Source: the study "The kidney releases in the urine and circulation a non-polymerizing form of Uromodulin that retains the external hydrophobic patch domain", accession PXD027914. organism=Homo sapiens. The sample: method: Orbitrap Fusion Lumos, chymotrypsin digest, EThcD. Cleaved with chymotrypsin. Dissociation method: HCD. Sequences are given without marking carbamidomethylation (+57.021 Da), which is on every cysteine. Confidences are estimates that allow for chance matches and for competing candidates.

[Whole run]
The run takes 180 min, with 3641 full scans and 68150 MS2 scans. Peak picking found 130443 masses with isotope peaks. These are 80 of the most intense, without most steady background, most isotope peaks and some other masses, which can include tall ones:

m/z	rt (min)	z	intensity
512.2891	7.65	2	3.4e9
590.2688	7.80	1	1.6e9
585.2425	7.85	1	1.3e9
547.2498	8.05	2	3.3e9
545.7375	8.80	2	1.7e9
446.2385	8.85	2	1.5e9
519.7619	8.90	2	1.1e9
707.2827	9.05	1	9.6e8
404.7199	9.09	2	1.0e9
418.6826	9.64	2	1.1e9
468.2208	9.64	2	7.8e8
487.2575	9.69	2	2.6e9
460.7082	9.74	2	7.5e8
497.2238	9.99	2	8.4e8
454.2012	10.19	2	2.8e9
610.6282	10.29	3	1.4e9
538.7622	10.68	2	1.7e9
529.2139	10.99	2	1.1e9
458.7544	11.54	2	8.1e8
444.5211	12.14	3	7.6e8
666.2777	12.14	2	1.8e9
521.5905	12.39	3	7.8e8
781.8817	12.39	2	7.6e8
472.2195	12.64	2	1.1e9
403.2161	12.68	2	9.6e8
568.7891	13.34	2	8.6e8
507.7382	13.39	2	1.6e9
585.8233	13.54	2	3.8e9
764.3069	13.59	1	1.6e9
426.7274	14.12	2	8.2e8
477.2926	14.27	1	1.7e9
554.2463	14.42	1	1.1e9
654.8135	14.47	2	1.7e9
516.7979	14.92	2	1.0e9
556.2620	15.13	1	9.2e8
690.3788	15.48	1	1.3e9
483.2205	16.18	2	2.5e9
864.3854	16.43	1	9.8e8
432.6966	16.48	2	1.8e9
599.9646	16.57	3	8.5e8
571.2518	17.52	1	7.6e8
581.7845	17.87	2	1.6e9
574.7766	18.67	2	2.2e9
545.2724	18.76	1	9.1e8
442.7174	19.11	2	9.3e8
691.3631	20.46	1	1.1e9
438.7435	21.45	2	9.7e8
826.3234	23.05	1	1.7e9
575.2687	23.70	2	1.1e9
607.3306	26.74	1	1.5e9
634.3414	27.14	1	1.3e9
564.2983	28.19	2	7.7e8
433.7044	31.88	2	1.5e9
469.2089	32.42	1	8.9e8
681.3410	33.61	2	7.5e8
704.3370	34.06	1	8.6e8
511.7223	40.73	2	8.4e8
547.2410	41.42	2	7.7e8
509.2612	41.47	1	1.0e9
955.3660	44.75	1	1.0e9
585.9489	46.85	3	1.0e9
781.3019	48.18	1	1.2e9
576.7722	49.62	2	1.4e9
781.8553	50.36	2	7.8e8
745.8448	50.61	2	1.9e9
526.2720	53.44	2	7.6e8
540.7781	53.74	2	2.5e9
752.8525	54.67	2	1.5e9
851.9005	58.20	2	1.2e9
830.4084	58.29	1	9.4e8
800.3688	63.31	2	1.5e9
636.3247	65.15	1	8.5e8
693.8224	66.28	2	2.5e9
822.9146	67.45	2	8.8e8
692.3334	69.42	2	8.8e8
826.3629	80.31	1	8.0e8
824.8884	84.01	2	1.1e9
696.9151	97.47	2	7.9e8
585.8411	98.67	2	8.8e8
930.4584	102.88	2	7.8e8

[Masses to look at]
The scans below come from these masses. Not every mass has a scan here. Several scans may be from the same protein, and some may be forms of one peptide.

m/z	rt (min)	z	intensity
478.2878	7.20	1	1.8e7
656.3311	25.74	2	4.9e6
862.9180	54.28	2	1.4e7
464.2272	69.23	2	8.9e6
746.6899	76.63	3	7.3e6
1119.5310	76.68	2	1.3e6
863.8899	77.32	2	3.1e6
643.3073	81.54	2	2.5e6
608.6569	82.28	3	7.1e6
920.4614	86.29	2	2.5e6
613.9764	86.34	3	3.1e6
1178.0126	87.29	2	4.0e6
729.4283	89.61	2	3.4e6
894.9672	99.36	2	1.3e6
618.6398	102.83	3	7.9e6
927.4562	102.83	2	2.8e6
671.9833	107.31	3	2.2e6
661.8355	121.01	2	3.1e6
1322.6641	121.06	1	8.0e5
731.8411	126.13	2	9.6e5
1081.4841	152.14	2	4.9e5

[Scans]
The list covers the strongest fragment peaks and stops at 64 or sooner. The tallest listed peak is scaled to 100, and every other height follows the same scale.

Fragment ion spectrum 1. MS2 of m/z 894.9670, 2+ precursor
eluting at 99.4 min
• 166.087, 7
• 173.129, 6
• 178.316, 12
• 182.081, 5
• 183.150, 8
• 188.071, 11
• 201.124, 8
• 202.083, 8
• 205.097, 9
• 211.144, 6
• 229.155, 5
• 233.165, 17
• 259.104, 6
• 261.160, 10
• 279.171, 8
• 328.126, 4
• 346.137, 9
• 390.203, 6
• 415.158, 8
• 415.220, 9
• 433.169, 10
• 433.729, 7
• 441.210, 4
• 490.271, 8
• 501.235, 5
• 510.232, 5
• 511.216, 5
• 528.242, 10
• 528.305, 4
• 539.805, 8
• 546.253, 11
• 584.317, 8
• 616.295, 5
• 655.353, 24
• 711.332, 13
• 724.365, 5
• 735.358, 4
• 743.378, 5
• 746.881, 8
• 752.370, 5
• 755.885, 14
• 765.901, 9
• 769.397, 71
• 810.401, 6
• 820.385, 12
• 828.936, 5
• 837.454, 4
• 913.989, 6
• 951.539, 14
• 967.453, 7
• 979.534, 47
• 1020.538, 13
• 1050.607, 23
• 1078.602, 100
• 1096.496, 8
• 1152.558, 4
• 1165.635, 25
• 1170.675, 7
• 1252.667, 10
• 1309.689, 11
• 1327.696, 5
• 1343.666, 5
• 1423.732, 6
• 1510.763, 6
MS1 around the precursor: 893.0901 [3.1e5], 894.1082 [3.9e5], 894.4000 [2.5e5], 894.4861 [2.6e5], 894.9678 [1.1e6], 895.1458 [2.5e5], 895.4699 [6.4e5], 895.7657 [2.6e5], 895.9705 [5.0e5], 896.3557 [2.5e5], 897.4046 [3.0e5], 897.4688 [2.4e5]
Assigned peaks:
166.087 → y1 +F
279.171 → y2 +L
711.332 → y7
810.401 → y8 +V
1020.538 → y10 +PI
584.317 → b5
655.353 → b6 +A
769.397 → b7 +N
433.729 → b8^2 +P
979.534 → b9 +I
490.271 → b9^2
1078.602 → b10 +V
539.805 → b10^2
1165.635 → b11 +S
1252.667 → b12 +S
1309.689 → b13 +G
1423.732 → b14 +N
1510.763 → b15 +S
755.885 → b15^2
261.160 → y2-18
752.370 → b7-17
746.881 → b15-18^2
951.539 → a9
1050.607 → a10
173.129 → int. SL-28
183.150 → int. PI-28
201.124 → int. SL
202.083 → int. NS
211.144 → int. PI
259.104 → int. SGN
346.137 → int. SSGN
First choice: GREQLANPIVSSGNSLF (firm, 99%)
Source protein: Cubilin (CUBN, O60494)

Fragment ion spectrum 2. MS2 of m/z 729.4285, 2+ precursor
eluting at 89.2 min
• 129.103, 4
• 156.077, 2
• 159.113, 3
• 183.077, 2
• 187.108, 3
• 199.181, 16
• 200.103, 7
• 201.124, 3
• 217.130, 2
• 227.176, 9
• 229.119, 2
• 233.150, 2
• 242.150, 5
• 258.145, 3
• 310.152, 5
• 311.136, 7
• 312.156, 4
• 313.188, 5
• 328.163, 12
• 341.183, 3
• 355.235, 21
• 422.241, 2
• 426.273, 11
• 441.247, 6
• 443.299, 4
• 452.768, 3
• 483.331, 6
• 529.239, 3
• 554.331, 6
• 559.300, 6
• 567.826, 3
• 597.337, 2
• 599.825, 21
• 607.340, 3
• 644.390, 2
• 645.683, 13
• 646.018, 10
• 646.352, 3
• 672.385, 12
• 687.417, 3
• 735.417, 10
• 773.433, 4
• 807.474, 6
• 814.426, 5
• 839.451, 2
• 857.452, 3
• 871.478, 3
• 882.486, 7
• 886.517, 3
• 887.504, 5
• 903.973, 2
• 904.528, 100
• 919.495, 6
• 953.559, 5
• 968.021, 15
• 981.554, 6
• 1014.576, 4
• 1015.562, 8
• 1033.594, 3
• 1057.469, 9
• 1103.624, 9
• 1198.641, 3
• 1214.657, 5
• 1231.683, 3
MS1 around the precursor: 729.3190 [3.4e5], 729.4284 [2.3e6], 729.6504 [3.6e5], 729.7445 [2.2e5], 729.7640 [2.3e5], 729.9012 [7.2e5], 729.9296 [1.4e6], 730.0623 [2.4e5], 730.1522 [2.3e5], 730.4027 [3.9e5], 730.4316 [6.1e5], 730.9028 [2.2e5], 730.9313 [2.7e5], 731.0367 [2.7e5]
Assigned peaks:
233.150 → y2 +TL
597.337 → y5 +NHI
807.474 → y7 +PL
904.528 → y8 +P
452.768 → y8^2
1103.624 → y10 +AQ
1231.683 → y11 +Q
227.176 → b2 +II
355.235 → b3 +Q
426.273 → b4 +A
554.331 → b5 +Q
886.517 → y8-18
887.504 → y8-17
1014.576 → y9-18
1015.562 → y9-17
1214.657 → y11-17
607.340 → y11-18^2
199.181 → a2
200.103 → int. QA
242.150 → int. IQ
313.188 → int. IQA
328.163 → int. QAQ
422.241 → int. PPLN
441.247 → int. IQAQ
559.300 → int. PPLNH
672.385 → int. PPLNHI
First choice: IIQAQPPLNHITL (firm, 99%)
Source protein: Cubilin (CUBN, O60494)

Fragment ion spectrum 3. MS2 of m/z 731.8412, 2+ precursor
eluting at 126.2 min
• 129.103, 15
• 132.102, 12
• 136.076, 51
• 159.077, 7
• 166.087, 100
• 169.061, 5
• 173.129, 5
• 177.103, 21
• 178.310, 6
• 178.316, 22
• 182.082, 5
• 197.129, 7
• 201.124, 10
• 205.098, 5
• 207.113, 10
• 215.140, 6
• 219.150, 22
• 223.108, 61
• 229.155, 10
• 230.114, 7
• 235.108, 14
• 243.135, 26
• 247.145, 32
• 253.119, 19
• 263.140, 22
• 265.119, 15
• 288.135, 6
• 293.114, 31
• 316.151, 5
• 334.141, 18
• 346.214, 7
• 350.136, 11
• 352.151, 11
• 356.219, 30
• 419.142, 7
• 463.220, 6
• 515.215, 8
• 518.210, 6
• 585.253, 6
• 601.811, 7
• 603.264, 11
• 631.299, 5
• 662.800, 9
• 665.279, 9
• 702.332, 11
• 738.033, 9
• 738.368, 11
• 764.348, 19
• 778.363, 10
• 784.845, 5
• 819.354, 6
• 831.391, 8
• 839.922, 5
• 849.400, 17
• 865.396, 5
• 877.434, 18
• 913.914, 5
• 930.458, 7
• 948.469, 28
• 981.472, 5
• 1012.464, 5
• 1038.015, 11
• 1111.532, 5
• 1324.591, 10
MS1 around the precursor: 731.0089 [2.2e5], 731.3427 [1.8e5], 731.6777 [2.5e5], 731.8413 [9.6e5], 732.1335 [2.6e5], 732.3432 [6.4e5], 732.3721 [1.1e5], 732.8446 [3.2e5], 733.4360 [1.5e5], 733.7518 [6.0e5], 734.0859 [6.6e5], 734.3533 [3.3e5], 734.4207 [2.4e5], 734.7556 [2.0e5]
Assigned peaks:
166.087 → y1 +F
223.108 → y2 +G
352.151 → y3 +E
515.215 → y4 +Y
247.145 → b2 +VF
346.214 → b3 +V
764.348 → b7
877.434 → b8 +L
948.469 → b9 +A
1111.532 → b10 +Y
205.098 → y2-18
334.141 → y3-18
930.458 → b9-18
219.150 → a2
173.129 → int. VT-28
201.124 → int. VT
207.113 → int. AY-28
235.108 → int. AY
265.119 → int. YE-28
293.114 → int. YE
316.151 → int. VTD
350.136 → int. YEG
419.142 → int. TDSD
463.220 → int. FVTD
136.076 → immonium Y
First choice: VFVTDSDLAYEGF (firm, 99%)
Source protein: Cubilin (CUBN, O60494)

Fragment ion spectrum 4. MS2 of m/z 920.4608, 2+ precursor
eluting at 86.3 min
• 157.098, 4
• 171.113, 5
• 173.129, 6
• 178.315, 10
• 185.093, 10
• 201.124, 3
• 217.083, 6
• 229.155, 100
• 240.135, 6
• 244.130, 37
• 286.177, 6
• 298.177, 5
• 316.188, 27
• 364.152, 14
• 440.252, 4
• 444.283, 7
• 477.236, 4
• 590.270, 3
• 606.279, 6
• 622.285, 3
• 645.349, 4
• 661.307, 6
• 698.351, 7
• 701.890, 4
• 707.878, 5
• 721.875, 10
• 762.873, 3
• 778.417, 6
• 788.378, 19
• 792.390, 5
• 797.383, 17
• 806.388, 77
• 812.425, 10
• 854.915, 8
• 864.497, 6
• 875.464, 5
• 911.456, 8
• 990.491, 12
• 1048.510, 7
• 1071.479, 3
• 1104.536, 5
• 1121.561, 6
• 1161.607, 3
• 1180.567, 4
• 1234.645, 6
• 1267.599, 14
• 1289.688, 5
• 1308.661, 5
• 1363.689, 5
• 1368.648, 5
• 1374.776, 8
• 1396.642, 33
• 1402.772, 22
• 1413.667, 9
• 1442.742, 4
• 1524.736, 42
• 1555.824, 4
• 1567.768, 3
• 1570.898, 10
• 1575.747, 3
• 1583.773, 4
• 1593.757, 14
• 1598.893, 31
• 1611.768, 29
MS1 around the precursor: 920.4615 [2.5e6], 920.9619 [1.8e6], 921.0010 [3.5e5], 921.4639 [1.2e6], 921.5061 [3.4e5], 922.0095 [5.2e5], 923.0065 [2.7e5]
Assigned peaks:
229.155 → y2 +PL
316.188 → y3 +S
444.283 → y4 +K
1121.561 → y10
1234.645 → y11 +I
1363.689 → y12 +E
812.425 → y14^2 +FL
217.083 → b2 +TD
364.152 → b3 +F
477.236 → b4 +L
606.279 → b5 +E
875.464 → b7 +IR
990.491 → b8 +D
1104.536 → b10 +GG
1267.599 → b11 +Y
1396.642 → b12 +E
1524.736 → b13 +K
762.873 → b13^2
1611.768 → b14 +S
806.388 → b14^2
854.915 → b15^2 +P
298.177 → y3-18
1593.757 → b14-18
797.383 → b14-18^2
1368.648 → a12
1583.773 → a14
911.456 → parent-18^2
157.098 → int. SP-28
185.093 → int. SP
First choice: TDFLEIRDGGYEKSPL (firm, 99%)
Source protein: Cubilin (CUBN, O60494)
Likely also present: HSHIDAPKDIASGLIGPL (2+, m/z 921.00): y3 286.177, b5 590.270, b6 661.307, b14 1442.742, b15 1555.824

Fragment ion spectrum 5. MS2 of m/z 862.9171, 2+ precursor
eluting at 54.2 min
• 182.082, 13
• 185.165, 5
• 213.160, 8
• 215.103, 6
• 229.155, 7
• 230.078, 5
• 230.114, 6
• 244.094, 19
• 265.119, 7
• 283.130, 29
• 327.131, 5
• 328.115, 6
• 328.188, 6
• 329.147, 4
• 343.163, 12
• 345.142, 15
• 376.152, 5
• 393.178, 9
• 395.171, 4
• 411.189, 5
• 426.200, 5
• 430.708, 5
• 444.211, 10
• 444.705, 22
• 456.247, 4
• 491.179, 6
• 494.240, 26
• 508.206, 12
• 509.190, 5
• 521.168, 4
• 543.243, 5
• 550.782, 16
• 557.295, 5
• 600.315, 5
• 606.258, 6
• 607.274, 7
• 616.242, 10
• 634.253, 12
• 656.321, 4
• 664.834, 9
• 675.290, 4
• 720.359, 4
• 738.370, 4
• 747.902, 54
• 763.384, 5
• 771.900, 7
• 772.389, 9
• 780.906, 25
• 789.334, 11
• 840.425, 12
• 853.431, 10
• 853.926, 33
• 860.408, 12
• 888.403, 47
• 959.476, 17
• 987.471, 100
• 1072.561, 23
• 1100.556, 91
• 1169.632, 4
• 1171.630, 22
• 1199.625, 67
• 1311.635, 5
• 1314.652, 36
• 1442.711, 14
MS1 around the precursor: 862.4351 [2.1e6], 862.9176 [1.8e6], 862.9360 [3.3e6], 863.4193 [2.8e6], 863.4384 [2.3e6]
Assigned peaks:
182.082 → y1 +Y
283.130 → y2 +T
411.189 → y3 +Q
738.370 → y6 +IVN[Deamidated]
675.290 → b5
789.334 → b6 +N
888.403 → b7 +V
444.705 → b7^2
987.471 → b8 +V
494.240 → b8^2
1100.556 → b9 +I
550.782 → b9^2
1199.625 → b10 +V
600.315 → b10^2
1314.652 → b11 +N[Deamidated]
1442.711 → b12 +Q
772.389 → b13^2 +T
265.119 → y2-18
393.178 → y3-18
508.206 → y4-18
509.190 → y4-17
607.274 → y5-18
720.359 → y6-18
763.384 → b13-18^2
860.408 → a7
959.476 → a8
1072.561 → a9
1171.630 → a10
185.165 → int. VI-28
213.160 → int. VI
215.103 → int. VN[Deamidated]
230.114 → int. QT
244.094 → int. EN
327.131 → int. N[Deamidated]QT-18
328.188 → int. IVN[Deamidated]
343.163 → int. ENV
345.142 → int. N[Deamidated]QT
444.211 → int. VN[Deamidated]QT
456.247 → int. IVN[Deamidated]Q
First choice: RQTCENVVIVN[Deamidated]QTY (firm, 99%)
Source protein: Cubilin (CUBN, O60494)

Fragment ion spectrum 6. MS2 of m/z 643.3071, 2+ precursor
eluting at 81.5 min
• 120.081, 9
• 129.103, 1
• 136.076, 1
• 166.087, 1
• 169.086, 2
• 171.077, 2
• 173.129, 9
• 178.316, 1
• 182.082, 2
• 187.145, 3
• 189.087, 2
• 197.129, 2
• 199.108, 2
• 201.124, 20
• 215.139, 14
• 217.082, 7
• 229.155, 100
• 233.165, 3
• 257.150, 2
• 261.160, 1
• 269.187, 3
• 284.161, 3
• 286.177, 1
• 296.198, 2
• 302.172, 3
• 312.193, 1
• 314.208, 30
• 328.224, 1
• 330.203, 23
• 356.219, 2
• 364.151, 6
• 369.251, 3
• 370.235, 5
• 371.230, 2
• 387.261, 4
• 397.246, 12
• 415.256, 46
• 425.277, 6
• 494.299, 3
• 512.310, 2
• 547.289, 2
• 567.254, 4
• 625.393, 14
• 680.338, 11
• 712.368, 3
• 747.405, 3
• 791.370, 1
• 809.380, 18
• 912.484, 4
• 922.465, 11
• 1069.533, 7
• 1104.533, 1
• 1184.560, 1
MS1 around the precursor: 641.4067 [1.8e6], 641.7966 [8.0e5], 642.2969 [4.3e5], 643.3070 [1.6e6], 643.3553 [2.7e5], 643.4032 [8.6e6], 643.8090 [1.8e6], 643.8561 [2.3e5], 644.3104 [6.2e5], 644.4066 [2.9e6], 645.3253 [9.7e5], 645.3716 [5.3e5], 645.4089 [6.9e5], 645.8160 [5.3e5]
Compared with scan 4, the neutral mass is about 554.31 Da lighter. The peaks in common include scan 4's b2, b3 and b10. Moved by the same mass: that scan's y10 to 567.254 (y5 here), y11 to 680.338 (y6 here), y12 to 809.380 (y7 here).
Assigned peaks:
182.082 → y1 +Y
567.254 → y5
680.338 → y6 +I
809.380 → y7 +E
922.465 → y8 +L
1069.533 → y9 +F
1184.560 → y10 +D
217.082 → b2 +TD
364.151 → b3 +F
1104.533 → b10
791.370 → y7-18
189.087 → a2
120.081 → immonium F
136.076 → immonium Y
First choice: TDFLEIRDGGY (firm, 99%)
Source protein: Cubilin (CUBN, O60494)

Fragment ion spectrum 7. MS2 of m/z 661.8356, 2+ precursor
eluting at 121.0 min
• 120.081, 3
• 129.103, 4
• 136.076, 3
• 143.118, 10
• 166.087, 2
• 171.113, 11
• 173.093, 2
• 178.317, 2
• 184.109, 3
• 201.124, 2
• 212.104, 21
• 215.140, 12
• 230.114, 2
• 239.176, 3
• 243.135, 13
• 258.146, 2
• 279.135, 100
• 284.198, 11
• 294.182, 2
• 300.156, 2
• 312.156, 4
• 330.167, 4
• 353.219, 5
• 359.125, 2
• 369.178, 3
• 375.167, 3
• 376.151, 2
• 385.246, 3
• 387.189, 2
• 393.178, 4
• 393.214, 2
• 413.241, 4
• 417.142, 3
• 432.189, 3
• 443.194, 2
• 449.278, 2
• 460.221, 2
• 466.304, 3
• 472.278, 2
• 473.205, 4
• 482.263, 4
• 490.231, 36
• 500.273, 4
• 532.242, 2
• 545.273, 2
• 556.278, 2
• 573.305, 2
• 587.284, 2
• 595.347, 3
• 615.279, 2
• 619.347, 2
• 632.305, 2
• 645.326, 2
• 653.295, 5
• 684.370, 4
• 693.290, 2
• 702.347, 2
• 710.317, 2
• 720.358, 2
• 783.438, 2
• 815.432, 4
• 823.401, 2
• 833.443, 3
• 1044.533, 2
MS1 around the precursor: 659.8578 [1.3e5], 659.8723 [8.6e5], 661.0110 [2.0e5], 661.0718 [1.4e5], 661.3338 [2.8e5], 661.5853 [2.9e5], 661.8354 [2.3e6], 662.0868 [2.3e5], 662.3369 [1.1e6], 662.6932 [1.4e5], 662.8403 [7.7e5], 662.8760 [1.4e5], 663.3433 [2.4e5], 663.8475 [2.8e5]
Assigned peaks:
279.135 → y2 +PY
393.178 → y3 +N
490.231 → y4 +P
653.295 → y5 +Y
710.317 → y6 +G
823.401 → y7 +I
171.113 → b2 +GI
284.198 → b3 +L
413.241 → b4 +E
500.273 → b5 +S
833.443 → b8 +IGY
1044.533 → b10 +PN
375.167 → y3-18
376.151 → y3-17
473.205 → y4-17
693.290 → y6-17
482.263 → b5-18
595.347 → b6-18
815.432 → b8-18
143.118 → a2
385.246 → a4
472.278 → a5
184.109 → int. PN-28
201.124 → int. SI
212.104 → int. PN
215.140 → int. LE-28
243.135 → int. LE
258.146 → int. SIG
312.156 → int. LES-18
330.167 → int. LES
387.189 → int. ESIG
432.189 → int. GYPN
136.076 → immonium Y
First choice: GILESIGYPNPY (firm, 99%)
Source protein: Cubilin (CUBN, O60494)

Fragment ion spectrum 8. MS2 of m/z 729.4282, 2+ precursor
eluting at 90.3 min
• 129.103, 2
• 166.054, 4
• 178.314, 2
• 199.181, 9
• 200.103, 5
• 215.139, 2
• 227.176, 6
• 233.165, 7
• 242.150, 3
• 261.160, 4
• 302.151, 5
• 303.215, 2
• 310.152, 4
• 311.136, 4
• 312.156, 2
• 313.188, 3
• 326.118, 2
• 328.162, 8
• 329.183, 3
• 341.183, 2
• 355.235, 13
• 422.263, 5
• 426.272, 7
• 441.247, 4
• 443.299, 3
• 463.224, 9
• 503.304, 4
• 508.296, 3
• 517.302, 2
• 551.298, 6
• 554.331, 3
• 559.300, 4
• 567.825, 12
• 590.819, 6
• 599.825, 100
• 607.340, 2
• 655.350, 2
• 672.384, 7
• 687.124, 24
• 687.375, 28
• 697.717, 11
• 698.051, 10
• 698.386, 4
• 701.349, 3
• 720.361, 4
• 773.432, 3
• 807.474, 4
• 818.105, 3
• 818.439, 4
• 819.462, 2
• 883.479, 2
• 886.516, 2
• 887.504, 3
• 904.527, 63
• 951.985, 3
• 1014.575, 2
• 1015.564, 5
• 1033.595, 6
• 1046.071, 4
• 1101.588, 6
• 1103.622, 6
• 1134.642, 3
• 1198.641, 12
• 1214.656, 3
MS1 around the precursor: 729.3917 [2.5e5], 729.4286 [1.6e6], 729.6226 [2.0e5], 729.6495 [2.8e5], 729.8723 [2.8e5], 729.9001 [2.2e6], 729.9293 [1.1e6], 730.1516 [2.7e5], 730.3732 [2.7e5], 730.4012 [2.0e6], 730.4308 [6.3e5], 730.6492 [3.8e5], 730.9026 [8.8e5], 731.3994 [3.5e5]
The same precursor as scan 2. Recurring here: that scan's b2, b3, b4, b5, y7, y8 and y10.
Assigned peaks:
807.474 → y7
904.527 → y8 +P
1103.622 → y10 +AQ
227.176 → b2 +II
355.235 → b3 +Q
426.272 → b4 +A
554.331 → b5 +Q
215.139 → y2-18
886.516 → y8-18
887.504 → y8-17
1014.575 → y9-18
1015.564 → y9-17
1214.656 → y11-17
607.340 → y11-18^2
199.181 → a2
313.188 → int. IQA
328.162 → int. QAQ
441.247 → int. IQAQ
559.300 → int. PPLNH
672.384 → int. PPLNHI
First choice: IIQAQPPLNHITL (good, 90%)
Source protein: Cubilin (CUBN, O60494)

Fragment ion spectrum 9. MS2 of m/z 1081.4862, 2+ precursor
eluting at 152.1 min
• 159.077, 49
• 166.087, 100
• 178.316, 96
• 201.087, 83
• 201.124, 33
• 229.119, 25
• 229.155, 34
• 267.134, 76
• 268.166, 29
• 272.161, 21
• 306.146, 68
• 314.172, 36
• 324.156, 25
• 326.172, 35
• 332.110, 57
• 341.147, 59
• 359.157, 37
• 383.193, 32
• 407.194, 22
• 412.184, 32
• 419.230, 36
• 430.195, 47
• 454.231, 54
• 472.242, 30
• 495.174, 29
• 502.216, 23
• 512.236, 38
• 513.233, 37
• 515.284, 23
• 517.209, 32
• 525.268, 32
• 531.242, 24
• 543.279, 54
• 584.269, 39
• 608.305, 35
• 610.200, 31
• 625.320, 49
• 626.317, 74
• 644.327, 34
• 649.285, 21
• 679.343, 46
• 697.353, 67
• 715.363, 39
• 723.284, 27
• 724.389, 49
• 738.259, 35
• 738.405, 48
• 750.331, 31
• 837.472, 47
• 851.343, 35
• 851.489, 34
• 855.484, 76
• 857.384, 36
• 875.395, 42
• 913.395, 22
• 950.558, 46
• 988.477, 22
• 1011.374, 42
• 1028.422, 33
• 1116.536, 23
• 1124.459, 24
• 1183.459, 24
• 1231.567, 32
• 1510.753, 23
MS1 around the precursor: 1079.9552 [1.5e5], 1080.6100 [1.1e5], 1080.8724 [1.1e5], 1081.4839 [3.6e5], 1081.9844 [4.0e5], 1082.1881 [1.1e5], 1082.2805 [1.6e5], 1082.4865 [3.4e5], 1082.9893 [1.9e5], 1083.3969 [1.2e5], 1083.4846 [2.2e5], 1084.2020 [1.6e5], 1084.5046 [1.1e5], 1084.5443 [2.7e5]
Assigned peaks:
166.087 → y1 +F
267.134 → y2 +T
324.156 → y3 +G
201.087 → b2 +EA
314.172 → b3 +I
472.242 → b5 +SA
543.279 → b6 +A
644.327 → b7 +T
715.363 → b8 +A
875.395 → b9 +C
988.477 → b10 +L
1116.536 → b11 +Q
1231.567 → b12 +D
306.146 → y3-18
419.230 → y4-18
649.285 → y6-18
750.331 → y7-18
913.395 → y8-18
1028.422 → y9-18
383.193 → b4-18
454.231 → b5-18
525.268 → b6-18
626.317 → b7-18
697.353 → b8-18
857.384 → b9-18
515.284 → a6
159.077 → int. SA
201.124 → int. IS
229.119 → int. DL
272.161 → int. AIS
332.110 → int. TDD
495.174 → int. DYTD
517.209 → int. CLQD
First choice: EAISAATACLQDYTDDLGTF (firm, 99%)
Source protein: Cubilin (CUBN, O60494)

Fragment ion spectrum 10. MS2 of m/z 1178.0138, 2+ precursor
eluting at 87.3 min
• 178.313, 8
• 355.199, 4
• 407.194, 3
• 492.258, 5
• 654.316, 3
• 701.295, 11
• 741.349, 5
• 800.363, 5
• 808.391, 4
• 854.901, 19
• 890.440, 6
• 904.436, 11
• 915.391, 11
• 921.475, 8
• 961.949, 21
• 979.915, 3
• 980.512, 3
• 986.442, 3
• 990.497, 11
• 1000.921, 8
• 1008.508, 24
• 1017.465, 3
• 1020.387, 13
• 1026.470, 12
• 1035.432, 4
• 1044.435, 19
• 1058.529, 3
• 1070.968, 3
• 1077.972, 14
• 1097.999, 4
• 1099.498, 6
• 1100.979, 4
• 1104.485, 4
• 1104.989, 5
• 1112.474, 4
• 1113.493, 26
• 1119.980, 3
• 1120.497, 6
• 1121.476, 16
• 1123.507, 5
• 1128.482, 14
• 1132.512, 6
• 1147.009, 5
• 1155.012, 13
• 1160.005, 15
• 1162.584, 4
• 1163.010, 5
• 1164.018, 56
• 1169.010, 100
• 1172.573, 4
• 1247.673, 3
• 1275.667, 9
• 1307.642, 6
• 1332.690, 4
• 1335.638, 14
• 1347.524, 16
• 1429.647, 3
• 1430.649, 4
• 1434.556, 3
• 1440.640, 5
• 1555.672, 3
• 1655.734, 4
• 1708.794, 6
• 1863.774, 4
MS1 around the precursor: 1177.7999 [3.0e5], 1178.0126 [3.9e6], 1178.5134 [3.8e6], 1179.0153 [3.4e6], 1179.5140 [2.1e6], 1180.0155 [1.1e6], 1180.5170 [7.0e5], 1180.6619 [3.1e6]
Assigned peaks:
1020.387 → y8
1120.497 → y19^2
890.440 → b8
1058.529 → b10 +PA
1172.573 → b11 +N
1335.638 → b12 +Y
1307.642 → a12
1169.010 → parent-18^2
First choice: DTVSSPRFPANYPNN[Deamidated]QNCSW (speculative, 20%); or DTVSSPRFPANYPNNQN[Deamidated]CSW (speculative, 20%); or DTVSSPRFPANYPN[Deamidated]NQNCSW (speculative, 15%)
The doubt is over which residue is modified.
Source protein: Cubilin (CUBN, O60494), if the peptide is right

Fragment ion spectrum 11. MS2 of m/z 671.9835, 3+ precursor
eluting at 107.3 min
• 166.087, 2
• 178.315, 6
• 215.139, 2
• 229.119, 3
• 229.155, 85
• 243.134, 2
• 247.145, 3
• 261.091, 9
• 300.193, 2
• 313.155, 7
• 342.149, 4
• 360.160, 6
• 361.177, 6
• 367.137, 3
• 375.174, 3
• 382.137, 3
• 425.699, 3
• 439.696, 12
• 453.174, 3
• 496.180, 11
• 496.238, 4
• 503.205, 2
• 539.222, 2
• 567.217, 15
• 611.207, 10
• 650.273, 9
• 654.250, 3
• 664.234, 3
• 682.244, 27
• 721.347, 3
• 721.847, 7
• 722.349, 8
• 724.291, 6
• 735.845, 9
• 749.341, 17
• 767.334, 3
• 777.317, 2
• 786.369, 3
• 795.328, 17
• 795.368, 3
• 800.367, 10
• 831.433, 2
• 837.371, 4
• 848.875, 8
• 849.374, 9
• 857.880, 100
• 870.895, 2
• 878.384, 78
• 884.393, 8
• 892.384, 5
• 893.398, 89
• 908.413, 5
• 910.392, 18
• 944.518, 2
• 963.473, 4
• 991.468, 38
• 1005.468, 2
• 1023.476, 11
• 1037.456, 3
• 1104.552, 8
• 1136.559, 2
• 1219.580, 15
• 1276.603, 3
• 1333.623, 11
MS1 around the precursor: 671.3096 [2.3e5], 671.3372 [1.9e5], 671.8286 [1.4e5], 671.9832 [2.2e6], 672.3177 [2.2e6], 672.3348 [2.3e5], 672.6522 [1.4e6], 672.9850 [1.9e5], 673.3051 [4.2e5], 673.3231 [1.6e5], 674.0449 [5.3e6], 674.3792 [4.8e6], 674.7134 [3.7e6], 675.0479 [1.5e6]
Assigned peaks:
229.155 → y2 +PL
300.193 → y3 +A
795.368 → y8
910.392 → y9 +D
1023.476 → y10 +L
1136.559 → y11 +I
503.205 → b4
650.273 → b5 +F
749.341 → b6 +V
375.174 → b6^2
878.384 → b7 +E
439.696 → b7^2
991.468 → b8 +I
496.238 → b8^2
1104.552 → b9 +L
1219.580 → b10 +D
1276.603 → b11 +G
1333.623 → b12 +G
735.845 → b13^2 +H
800.367 → b14^2 +E
857.880 → b15^2 +D
893.398 → b16^2 +A
892.384 → y9-18
1005.468 → y10-18
848.875 → b15-18^2
849.374 → b15-17^2
884.393 → b16-18^2
721.347 → a6
963.473 → a8
215.139 → int. EI-28
229.119 → int. VE
243.134 → int. EI
247.145 → int. FV
367.137 → int. DGGH
382.137 → int. HED
453.174 → int. HEDA
First choice: CARDFVEILDGGHEDAPL (firm, 99%)
Source protein: Cubilin (CUBN, O60494)

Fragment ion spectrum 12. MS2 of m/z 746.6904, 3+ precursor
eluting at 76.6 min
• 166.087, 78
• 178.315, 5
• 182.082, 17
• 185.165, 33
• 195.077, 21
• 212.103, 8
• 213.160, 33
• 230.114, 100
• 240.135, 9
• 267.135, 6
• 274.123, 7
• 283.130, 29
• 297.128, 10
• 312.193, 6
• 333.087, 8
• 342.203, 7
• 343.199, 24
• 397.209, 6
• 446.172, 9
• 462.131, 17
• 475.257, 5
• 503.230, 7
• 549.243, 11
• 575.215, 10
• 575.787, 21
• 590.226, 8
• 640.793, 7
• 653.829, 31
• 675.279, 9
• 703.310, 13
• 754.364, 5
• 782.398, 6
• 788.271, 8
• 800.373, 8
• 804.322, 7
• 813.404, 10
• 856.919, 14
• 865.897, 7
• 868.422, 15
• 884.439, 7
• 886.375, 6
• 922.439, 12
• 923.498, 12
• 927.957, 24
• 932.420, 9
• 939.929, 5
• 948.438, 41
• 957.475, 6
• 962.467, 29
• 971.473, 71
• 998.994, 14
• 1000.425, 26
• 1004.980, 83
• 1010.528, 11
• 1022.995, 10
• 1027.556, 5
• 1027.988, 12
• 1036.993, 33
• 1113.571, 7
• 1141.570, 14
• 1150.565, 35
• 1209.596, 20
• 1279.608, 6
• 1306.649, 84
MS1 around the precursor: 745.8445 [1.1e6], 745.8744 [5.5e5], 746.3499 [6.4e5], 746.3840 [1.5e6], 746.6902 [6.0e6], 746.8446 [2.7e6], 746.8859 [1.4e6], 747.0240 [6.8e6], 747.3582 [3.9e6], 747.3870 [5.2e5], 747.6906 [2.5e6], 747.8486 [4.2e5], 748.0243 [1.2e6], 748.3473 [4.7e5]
Assigned peaks:
166.087 → y1 +F
297.128 → y2 +M
886.375 → y8
1209.596 → y11 +PLI
1306.649 → y12 +P
653.829 → y12^2
782.398 → y14^2 +EK
868.422 → y16^2 +GD
948.438 → y17^2 +C
1004.980 → y18^2 +L
230.114 → b2 +TQ
343.199 → b3 +L
503.230 → b4 +C
675.279 → b6 +GD
804.322 → b7 +E
932.420 → b8 +K
927.957 → b17^2
971.473 → b18^2 +S
1036.993 → b19^2 +M
939.929 → y17-17^2
212.103 → b2-18
962.467 → b18-18^2
1027.988 → b19-18^2
274.123 → int. LC
333.087 → int. CGD
446.172 → int. LCGD
462.131 → int. CGDE
First choice: TQLCGDEKPPLIRSSGDSMF (firm, 99%)
Source protein: Cubilin (CUBN, O60494)

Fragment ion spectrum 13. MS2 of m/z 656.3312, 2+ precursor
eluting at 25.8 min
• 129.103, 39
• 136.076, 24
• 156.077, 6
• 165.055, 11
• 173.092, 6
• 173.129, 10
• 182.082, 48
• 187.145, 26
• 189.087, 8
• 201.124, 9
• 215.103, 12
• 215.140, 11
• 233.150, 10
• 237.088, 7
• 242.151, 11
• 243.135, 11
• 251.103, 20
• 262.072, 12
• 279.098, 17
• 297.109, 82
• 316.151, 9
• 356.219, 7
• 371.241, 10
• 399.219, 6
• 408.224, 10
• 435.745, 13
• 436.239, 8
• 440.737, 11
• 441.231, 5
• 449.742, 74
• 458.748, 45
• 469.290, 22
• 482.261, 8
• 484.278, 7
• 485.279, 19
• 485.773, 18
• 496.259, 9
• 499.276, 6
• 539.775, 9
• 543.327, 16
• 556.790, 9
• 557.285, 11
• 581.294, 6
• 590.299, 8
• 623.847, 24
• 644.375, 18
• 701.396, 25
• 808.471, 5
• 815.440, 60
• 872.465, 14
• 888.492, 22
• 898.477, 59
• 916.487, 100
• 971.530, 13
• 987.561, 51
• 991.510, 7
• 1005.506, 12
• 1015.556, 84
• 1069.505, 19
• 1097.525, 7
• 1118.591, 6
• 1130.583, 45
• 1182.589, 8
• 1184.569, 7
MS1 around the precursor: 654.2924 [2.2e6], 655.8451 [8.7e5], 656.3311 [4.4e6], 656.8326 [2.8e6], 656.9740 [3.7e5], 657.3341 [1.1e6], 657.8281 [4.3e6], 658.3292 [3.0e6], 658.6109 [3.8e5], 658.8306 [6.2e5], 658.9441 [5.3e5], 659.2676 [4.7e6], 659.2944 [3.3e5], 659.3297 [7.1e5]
Assigned peaks:
182.082 → y1 +Y
297.109 → y2 +N[Deamidated]
1097.525 → y10
215.140 → b2 +TI
371.241 → b3 +R
543.327 → b5 +AT
644.375 → b6 +T
701.396 → b7 +G
815.440 → b8 +N
408.224 → b8^2
916.487 → b9 +T
458.748 → b9^2
1015.556 → b10 +V
1130.583 → b11 +N[Deamidated]
279.098 → y2-18
399.219 → b8-18^2
898.477 → b9-18
449.742 → b9-18^2
499.276 → b10-18^2
556.790 → b11-18^2
557.285 → b11-17^2
187.145 → a2
888.492 → a9
987.561 → a10
173.092 → int. AT
173.129 → int. TV-28
201.124 → int. TV
215.103 → int. VN[Deamidated]
316.151 → int. TVN[Deamidated]
136.076 → immonium Y
First choice: TIRATTGNTVN[Deamidated]Y (firm, 99%)
Source protein: Cubilin (CUBN, O60494)

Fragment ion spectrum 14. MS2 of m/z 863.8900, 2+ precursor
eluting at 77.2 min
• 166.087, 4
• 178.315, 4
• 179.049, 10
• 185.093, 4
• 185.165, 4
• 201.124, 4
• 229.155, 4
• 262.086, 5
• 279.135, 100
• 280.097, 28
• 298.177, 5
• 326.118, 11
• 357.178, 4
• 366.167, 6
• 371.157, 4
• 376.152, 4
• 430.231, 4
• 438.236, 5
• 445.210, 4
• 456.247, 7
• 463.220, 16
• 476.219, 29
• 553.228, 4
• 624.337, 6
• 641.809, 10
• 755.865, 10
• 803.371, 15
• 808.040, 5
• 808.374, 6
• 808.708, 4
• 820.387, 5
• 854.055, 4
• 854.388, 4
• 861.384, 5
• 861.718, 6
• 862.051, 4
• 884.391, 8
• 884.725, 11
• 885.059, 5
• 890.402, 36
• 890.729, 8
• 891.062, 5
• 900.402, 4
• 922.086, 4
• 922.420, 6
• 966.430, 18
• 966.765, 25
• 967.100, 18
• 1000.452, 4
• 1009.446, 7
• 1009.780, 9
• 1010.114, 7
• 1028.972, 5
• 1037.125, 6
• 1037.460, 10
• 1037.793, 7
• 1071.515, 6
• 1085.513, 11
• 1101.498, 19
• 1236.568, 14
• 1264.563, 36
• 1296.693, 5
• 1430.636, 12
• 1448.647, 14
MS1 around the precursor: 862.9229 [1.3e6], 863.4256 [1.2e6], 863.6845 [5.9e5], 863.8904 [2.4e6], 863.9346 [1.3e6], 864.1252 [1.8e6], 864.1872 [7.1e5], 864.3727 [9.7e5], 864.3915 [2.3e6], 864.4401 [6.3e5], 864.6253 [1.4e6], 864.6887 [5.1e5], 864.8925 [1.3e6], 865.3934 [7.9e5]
Assigned peaks:
279.135 → y2 +PY
366.167 → y3 +S
463.220 → y4 +P
808.374 → y15^2
553.228 → b6
803.371 → b8 +IH
890.402 → b9 +S
1101.498 → b11 +PN
1264.563 → b12 +Y
1448.647 → b14 +PS
445.210 → y4-18
1430.636 → b14-18
1236.568 → a12
371.157 → int. PSGE
First choice: [Gln->pyro-Glu]-QAPSGEIHSPNYPSPY (firm, 99%)
Source protein: Cubilin (CUBN, O60494)

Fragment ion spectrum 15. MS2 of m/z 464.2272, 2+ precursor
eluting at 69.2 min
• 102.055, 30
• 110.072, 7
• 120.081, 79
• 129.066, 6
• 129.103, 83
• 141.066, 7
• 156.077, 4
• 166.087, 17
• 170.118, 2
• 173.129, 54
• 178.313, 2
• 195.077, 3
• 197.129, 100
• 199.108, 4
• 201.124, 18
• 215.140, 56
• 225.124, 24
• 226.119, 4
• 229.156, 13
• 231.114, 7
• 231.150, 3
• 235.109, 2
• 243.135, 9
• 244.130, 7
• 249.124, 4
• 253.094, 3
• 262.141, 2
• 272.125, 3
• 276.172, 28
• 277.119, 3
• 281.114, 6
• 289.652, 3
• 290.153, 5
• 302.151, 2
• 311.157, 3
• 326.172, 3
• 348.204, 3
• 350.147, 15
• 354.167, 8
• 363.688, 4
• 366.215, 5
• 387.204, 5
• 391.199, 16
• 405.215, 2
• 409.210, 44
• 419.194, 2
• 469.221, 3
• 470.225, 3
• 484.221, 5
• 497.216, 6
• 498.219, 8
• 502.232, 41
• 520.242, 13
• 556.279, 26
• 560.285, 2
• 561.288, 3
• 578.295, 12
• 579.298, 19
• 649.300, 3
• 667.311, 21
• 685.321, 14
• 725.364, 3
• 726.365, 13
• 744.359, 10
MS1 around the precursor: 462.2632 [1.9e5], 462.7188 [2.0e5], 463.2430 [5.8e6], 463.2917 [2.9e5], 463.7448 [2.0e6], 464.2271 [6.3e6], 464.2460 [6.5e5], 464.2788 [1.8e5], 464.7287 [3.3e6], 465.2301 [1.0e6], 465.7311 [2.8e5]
Assigned peaks:
166.087 → y1 +F
281.114 → y2 +D
409.210 → y3 +K
556.279 → y4 +F
685.321 → y5 +E
243.135 → b2 +EL
391.199 → y3-18
667.311 → y5-18
225.124 → b2-18
354.167 → b3-18
744.359 → b6-18
102.055 → a1
215.140 → a2
387.204 → int. EFK-18
405.215 → int. EFK
520.242 → int. EFKD
120.081 → immonium F
First choice: ELEFKDF (good, 95%)
Source protein: Cubilin (CUBN, O60494)

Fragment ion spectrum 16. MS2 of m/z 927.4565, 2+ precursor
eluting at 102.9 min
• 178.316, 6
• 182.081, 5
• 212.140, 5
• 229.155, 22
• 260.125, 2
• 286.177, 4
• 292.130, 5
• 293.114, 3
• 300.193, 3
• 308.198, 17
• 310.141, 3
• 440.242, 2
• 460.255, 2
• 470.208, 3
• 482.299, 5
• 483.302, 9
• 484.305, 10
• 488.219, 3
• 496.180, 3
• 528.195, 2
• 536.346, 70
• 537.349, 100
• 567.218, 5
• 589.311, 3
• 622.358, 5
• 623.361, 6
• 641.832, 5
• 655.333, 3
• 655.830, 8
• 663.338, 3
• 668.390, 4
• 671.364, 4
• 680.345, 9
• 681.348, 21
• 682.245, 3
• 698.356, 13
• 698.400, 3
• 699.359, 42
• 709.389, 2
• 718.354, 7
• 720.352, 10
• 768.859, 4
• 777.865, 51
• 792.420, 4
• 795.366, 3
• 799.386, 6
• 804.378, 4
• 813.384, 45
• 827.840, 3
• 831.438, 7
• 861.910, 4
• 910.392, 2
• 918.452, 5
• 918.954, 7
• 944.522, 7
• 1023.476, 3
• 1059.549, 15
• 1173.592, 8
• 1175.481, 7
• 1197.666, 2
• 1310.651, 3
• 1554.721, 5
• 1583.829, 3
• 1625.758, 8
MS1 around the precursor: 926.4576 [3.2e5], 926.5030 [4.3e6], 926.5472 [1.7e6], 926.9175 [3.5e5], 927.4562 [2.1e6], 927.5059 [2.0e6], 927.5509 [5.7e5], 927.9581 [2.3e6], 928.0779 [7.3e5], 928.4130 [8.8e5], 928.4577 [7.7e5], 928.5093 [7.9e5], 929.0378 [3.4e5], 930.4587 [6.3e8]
Relative to scan 11, this peptide measures about 160.03 Da lighter. The peaks in common include that scan's y2, y3, y8, y9 and y10. Shifted by that mass: that scan's b6 to 589.311 (b5 here), b7 to 718.354 (b6 here), b8 to 831.438 (b7 here), b9 to 944.522 (b8 here), b10 to 1059.549 (b9 here).
Assigned peaks:
229.155 → y2 +PL
300.193 → y3 +A
795.366 → y8
910.392 → y9 +D
1023.476 → y10 +L
589.311 → b5
718.354 → b6 +E
831.438 → b7 +I
944.522 → b8 +L
1059.549 → b9 +D
1173.592 → b11 +GG
1310.651 → b12 +H
655.830 → b12^2
720.352 → b13^2 +E
1554.721 → b14 +D
777.865 → b14^2
1625.758 → b15 +A
813.384 → b15^2
861.910 → b16^2 +P
768.859 → b14-18^2
804.378 → b15-18^2
918.452 → parent-18^2
918.954 → parent-18^2 M+1
First choice: ARDFVEILDGGHEDAPL (firm, 99%)
Source protein: Cubilin (CUBN, O60494)

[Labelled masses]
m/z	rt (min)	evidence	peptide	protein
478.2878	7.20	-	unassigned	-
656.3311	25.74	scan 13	TIRATTGNTVN[Deamidated]Y	CUBN
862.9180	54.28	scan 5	RQTCENVVIVN[Deamidated]QTY	CUBN
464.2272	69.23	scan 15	ELEFKDF	CUBN
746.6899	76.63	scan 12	TQLCGDEKPPLIRSSGDSMF	CUBN
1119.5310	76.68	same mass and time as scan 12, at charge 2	TQLCGDEKPPLIRSSGDSMF	CUBN
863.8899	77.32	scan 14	[Gln->pyro-Glu]-QAPSGEIHSPNYPSPY	CUBN
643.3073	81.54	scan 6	TDFLEIRDGGY	CUBN
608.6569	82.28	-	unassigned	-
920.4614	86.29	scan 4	TDFLEIRDGGYEKSPL	CUBN
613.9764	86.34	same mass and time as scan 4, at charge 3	TDFLEIRDGGYEKSPL	CUBN
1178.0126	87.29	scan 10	DTVSSPRFPANYPNN[Deamidated]QNCSW (only a guess)	CUBN, if the peptide is right
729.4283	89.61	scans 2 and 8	IIQAQPPLNHITL	CUBN
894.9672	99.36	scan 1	GREQLANPIVSSGNSLF	CUBN
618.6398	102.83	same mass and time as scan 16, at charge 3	ARDFVEILDGGHEDAPL	CUBN
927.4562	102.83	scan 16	ARDFVEILDGGHEDAPL	CUBN
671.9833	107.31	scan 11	CARDFVEILDGGHEDAPL	CUBN
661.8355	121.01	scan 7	GILESIGYPNPY	CUBN
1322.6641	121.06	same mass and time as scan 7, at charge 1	GILESIGYPNPY	CUBN
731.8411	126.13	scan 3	VFVTDSDLAYEGF	CUBN
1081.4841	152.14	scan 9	EAISAATACLQDYTDDLGTF	CUBN

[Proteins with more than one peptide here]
- Scans 1, 2, 3, 4, 5, 6, 7, 8, 9, 11, 12, 13, 14, 15 and 16: 14 peptides of Cubilin (CUBN, O60494). These scans cover residues 1023-1035, 1040-1059, 1104-1119, 1204-1210, 1237-1256, 1275-1300, 1309-1320, 1515-1530, 1582-1598, 1650-1662 and 1675-1692 of its 3623 residues. Scan 10 may belong here too.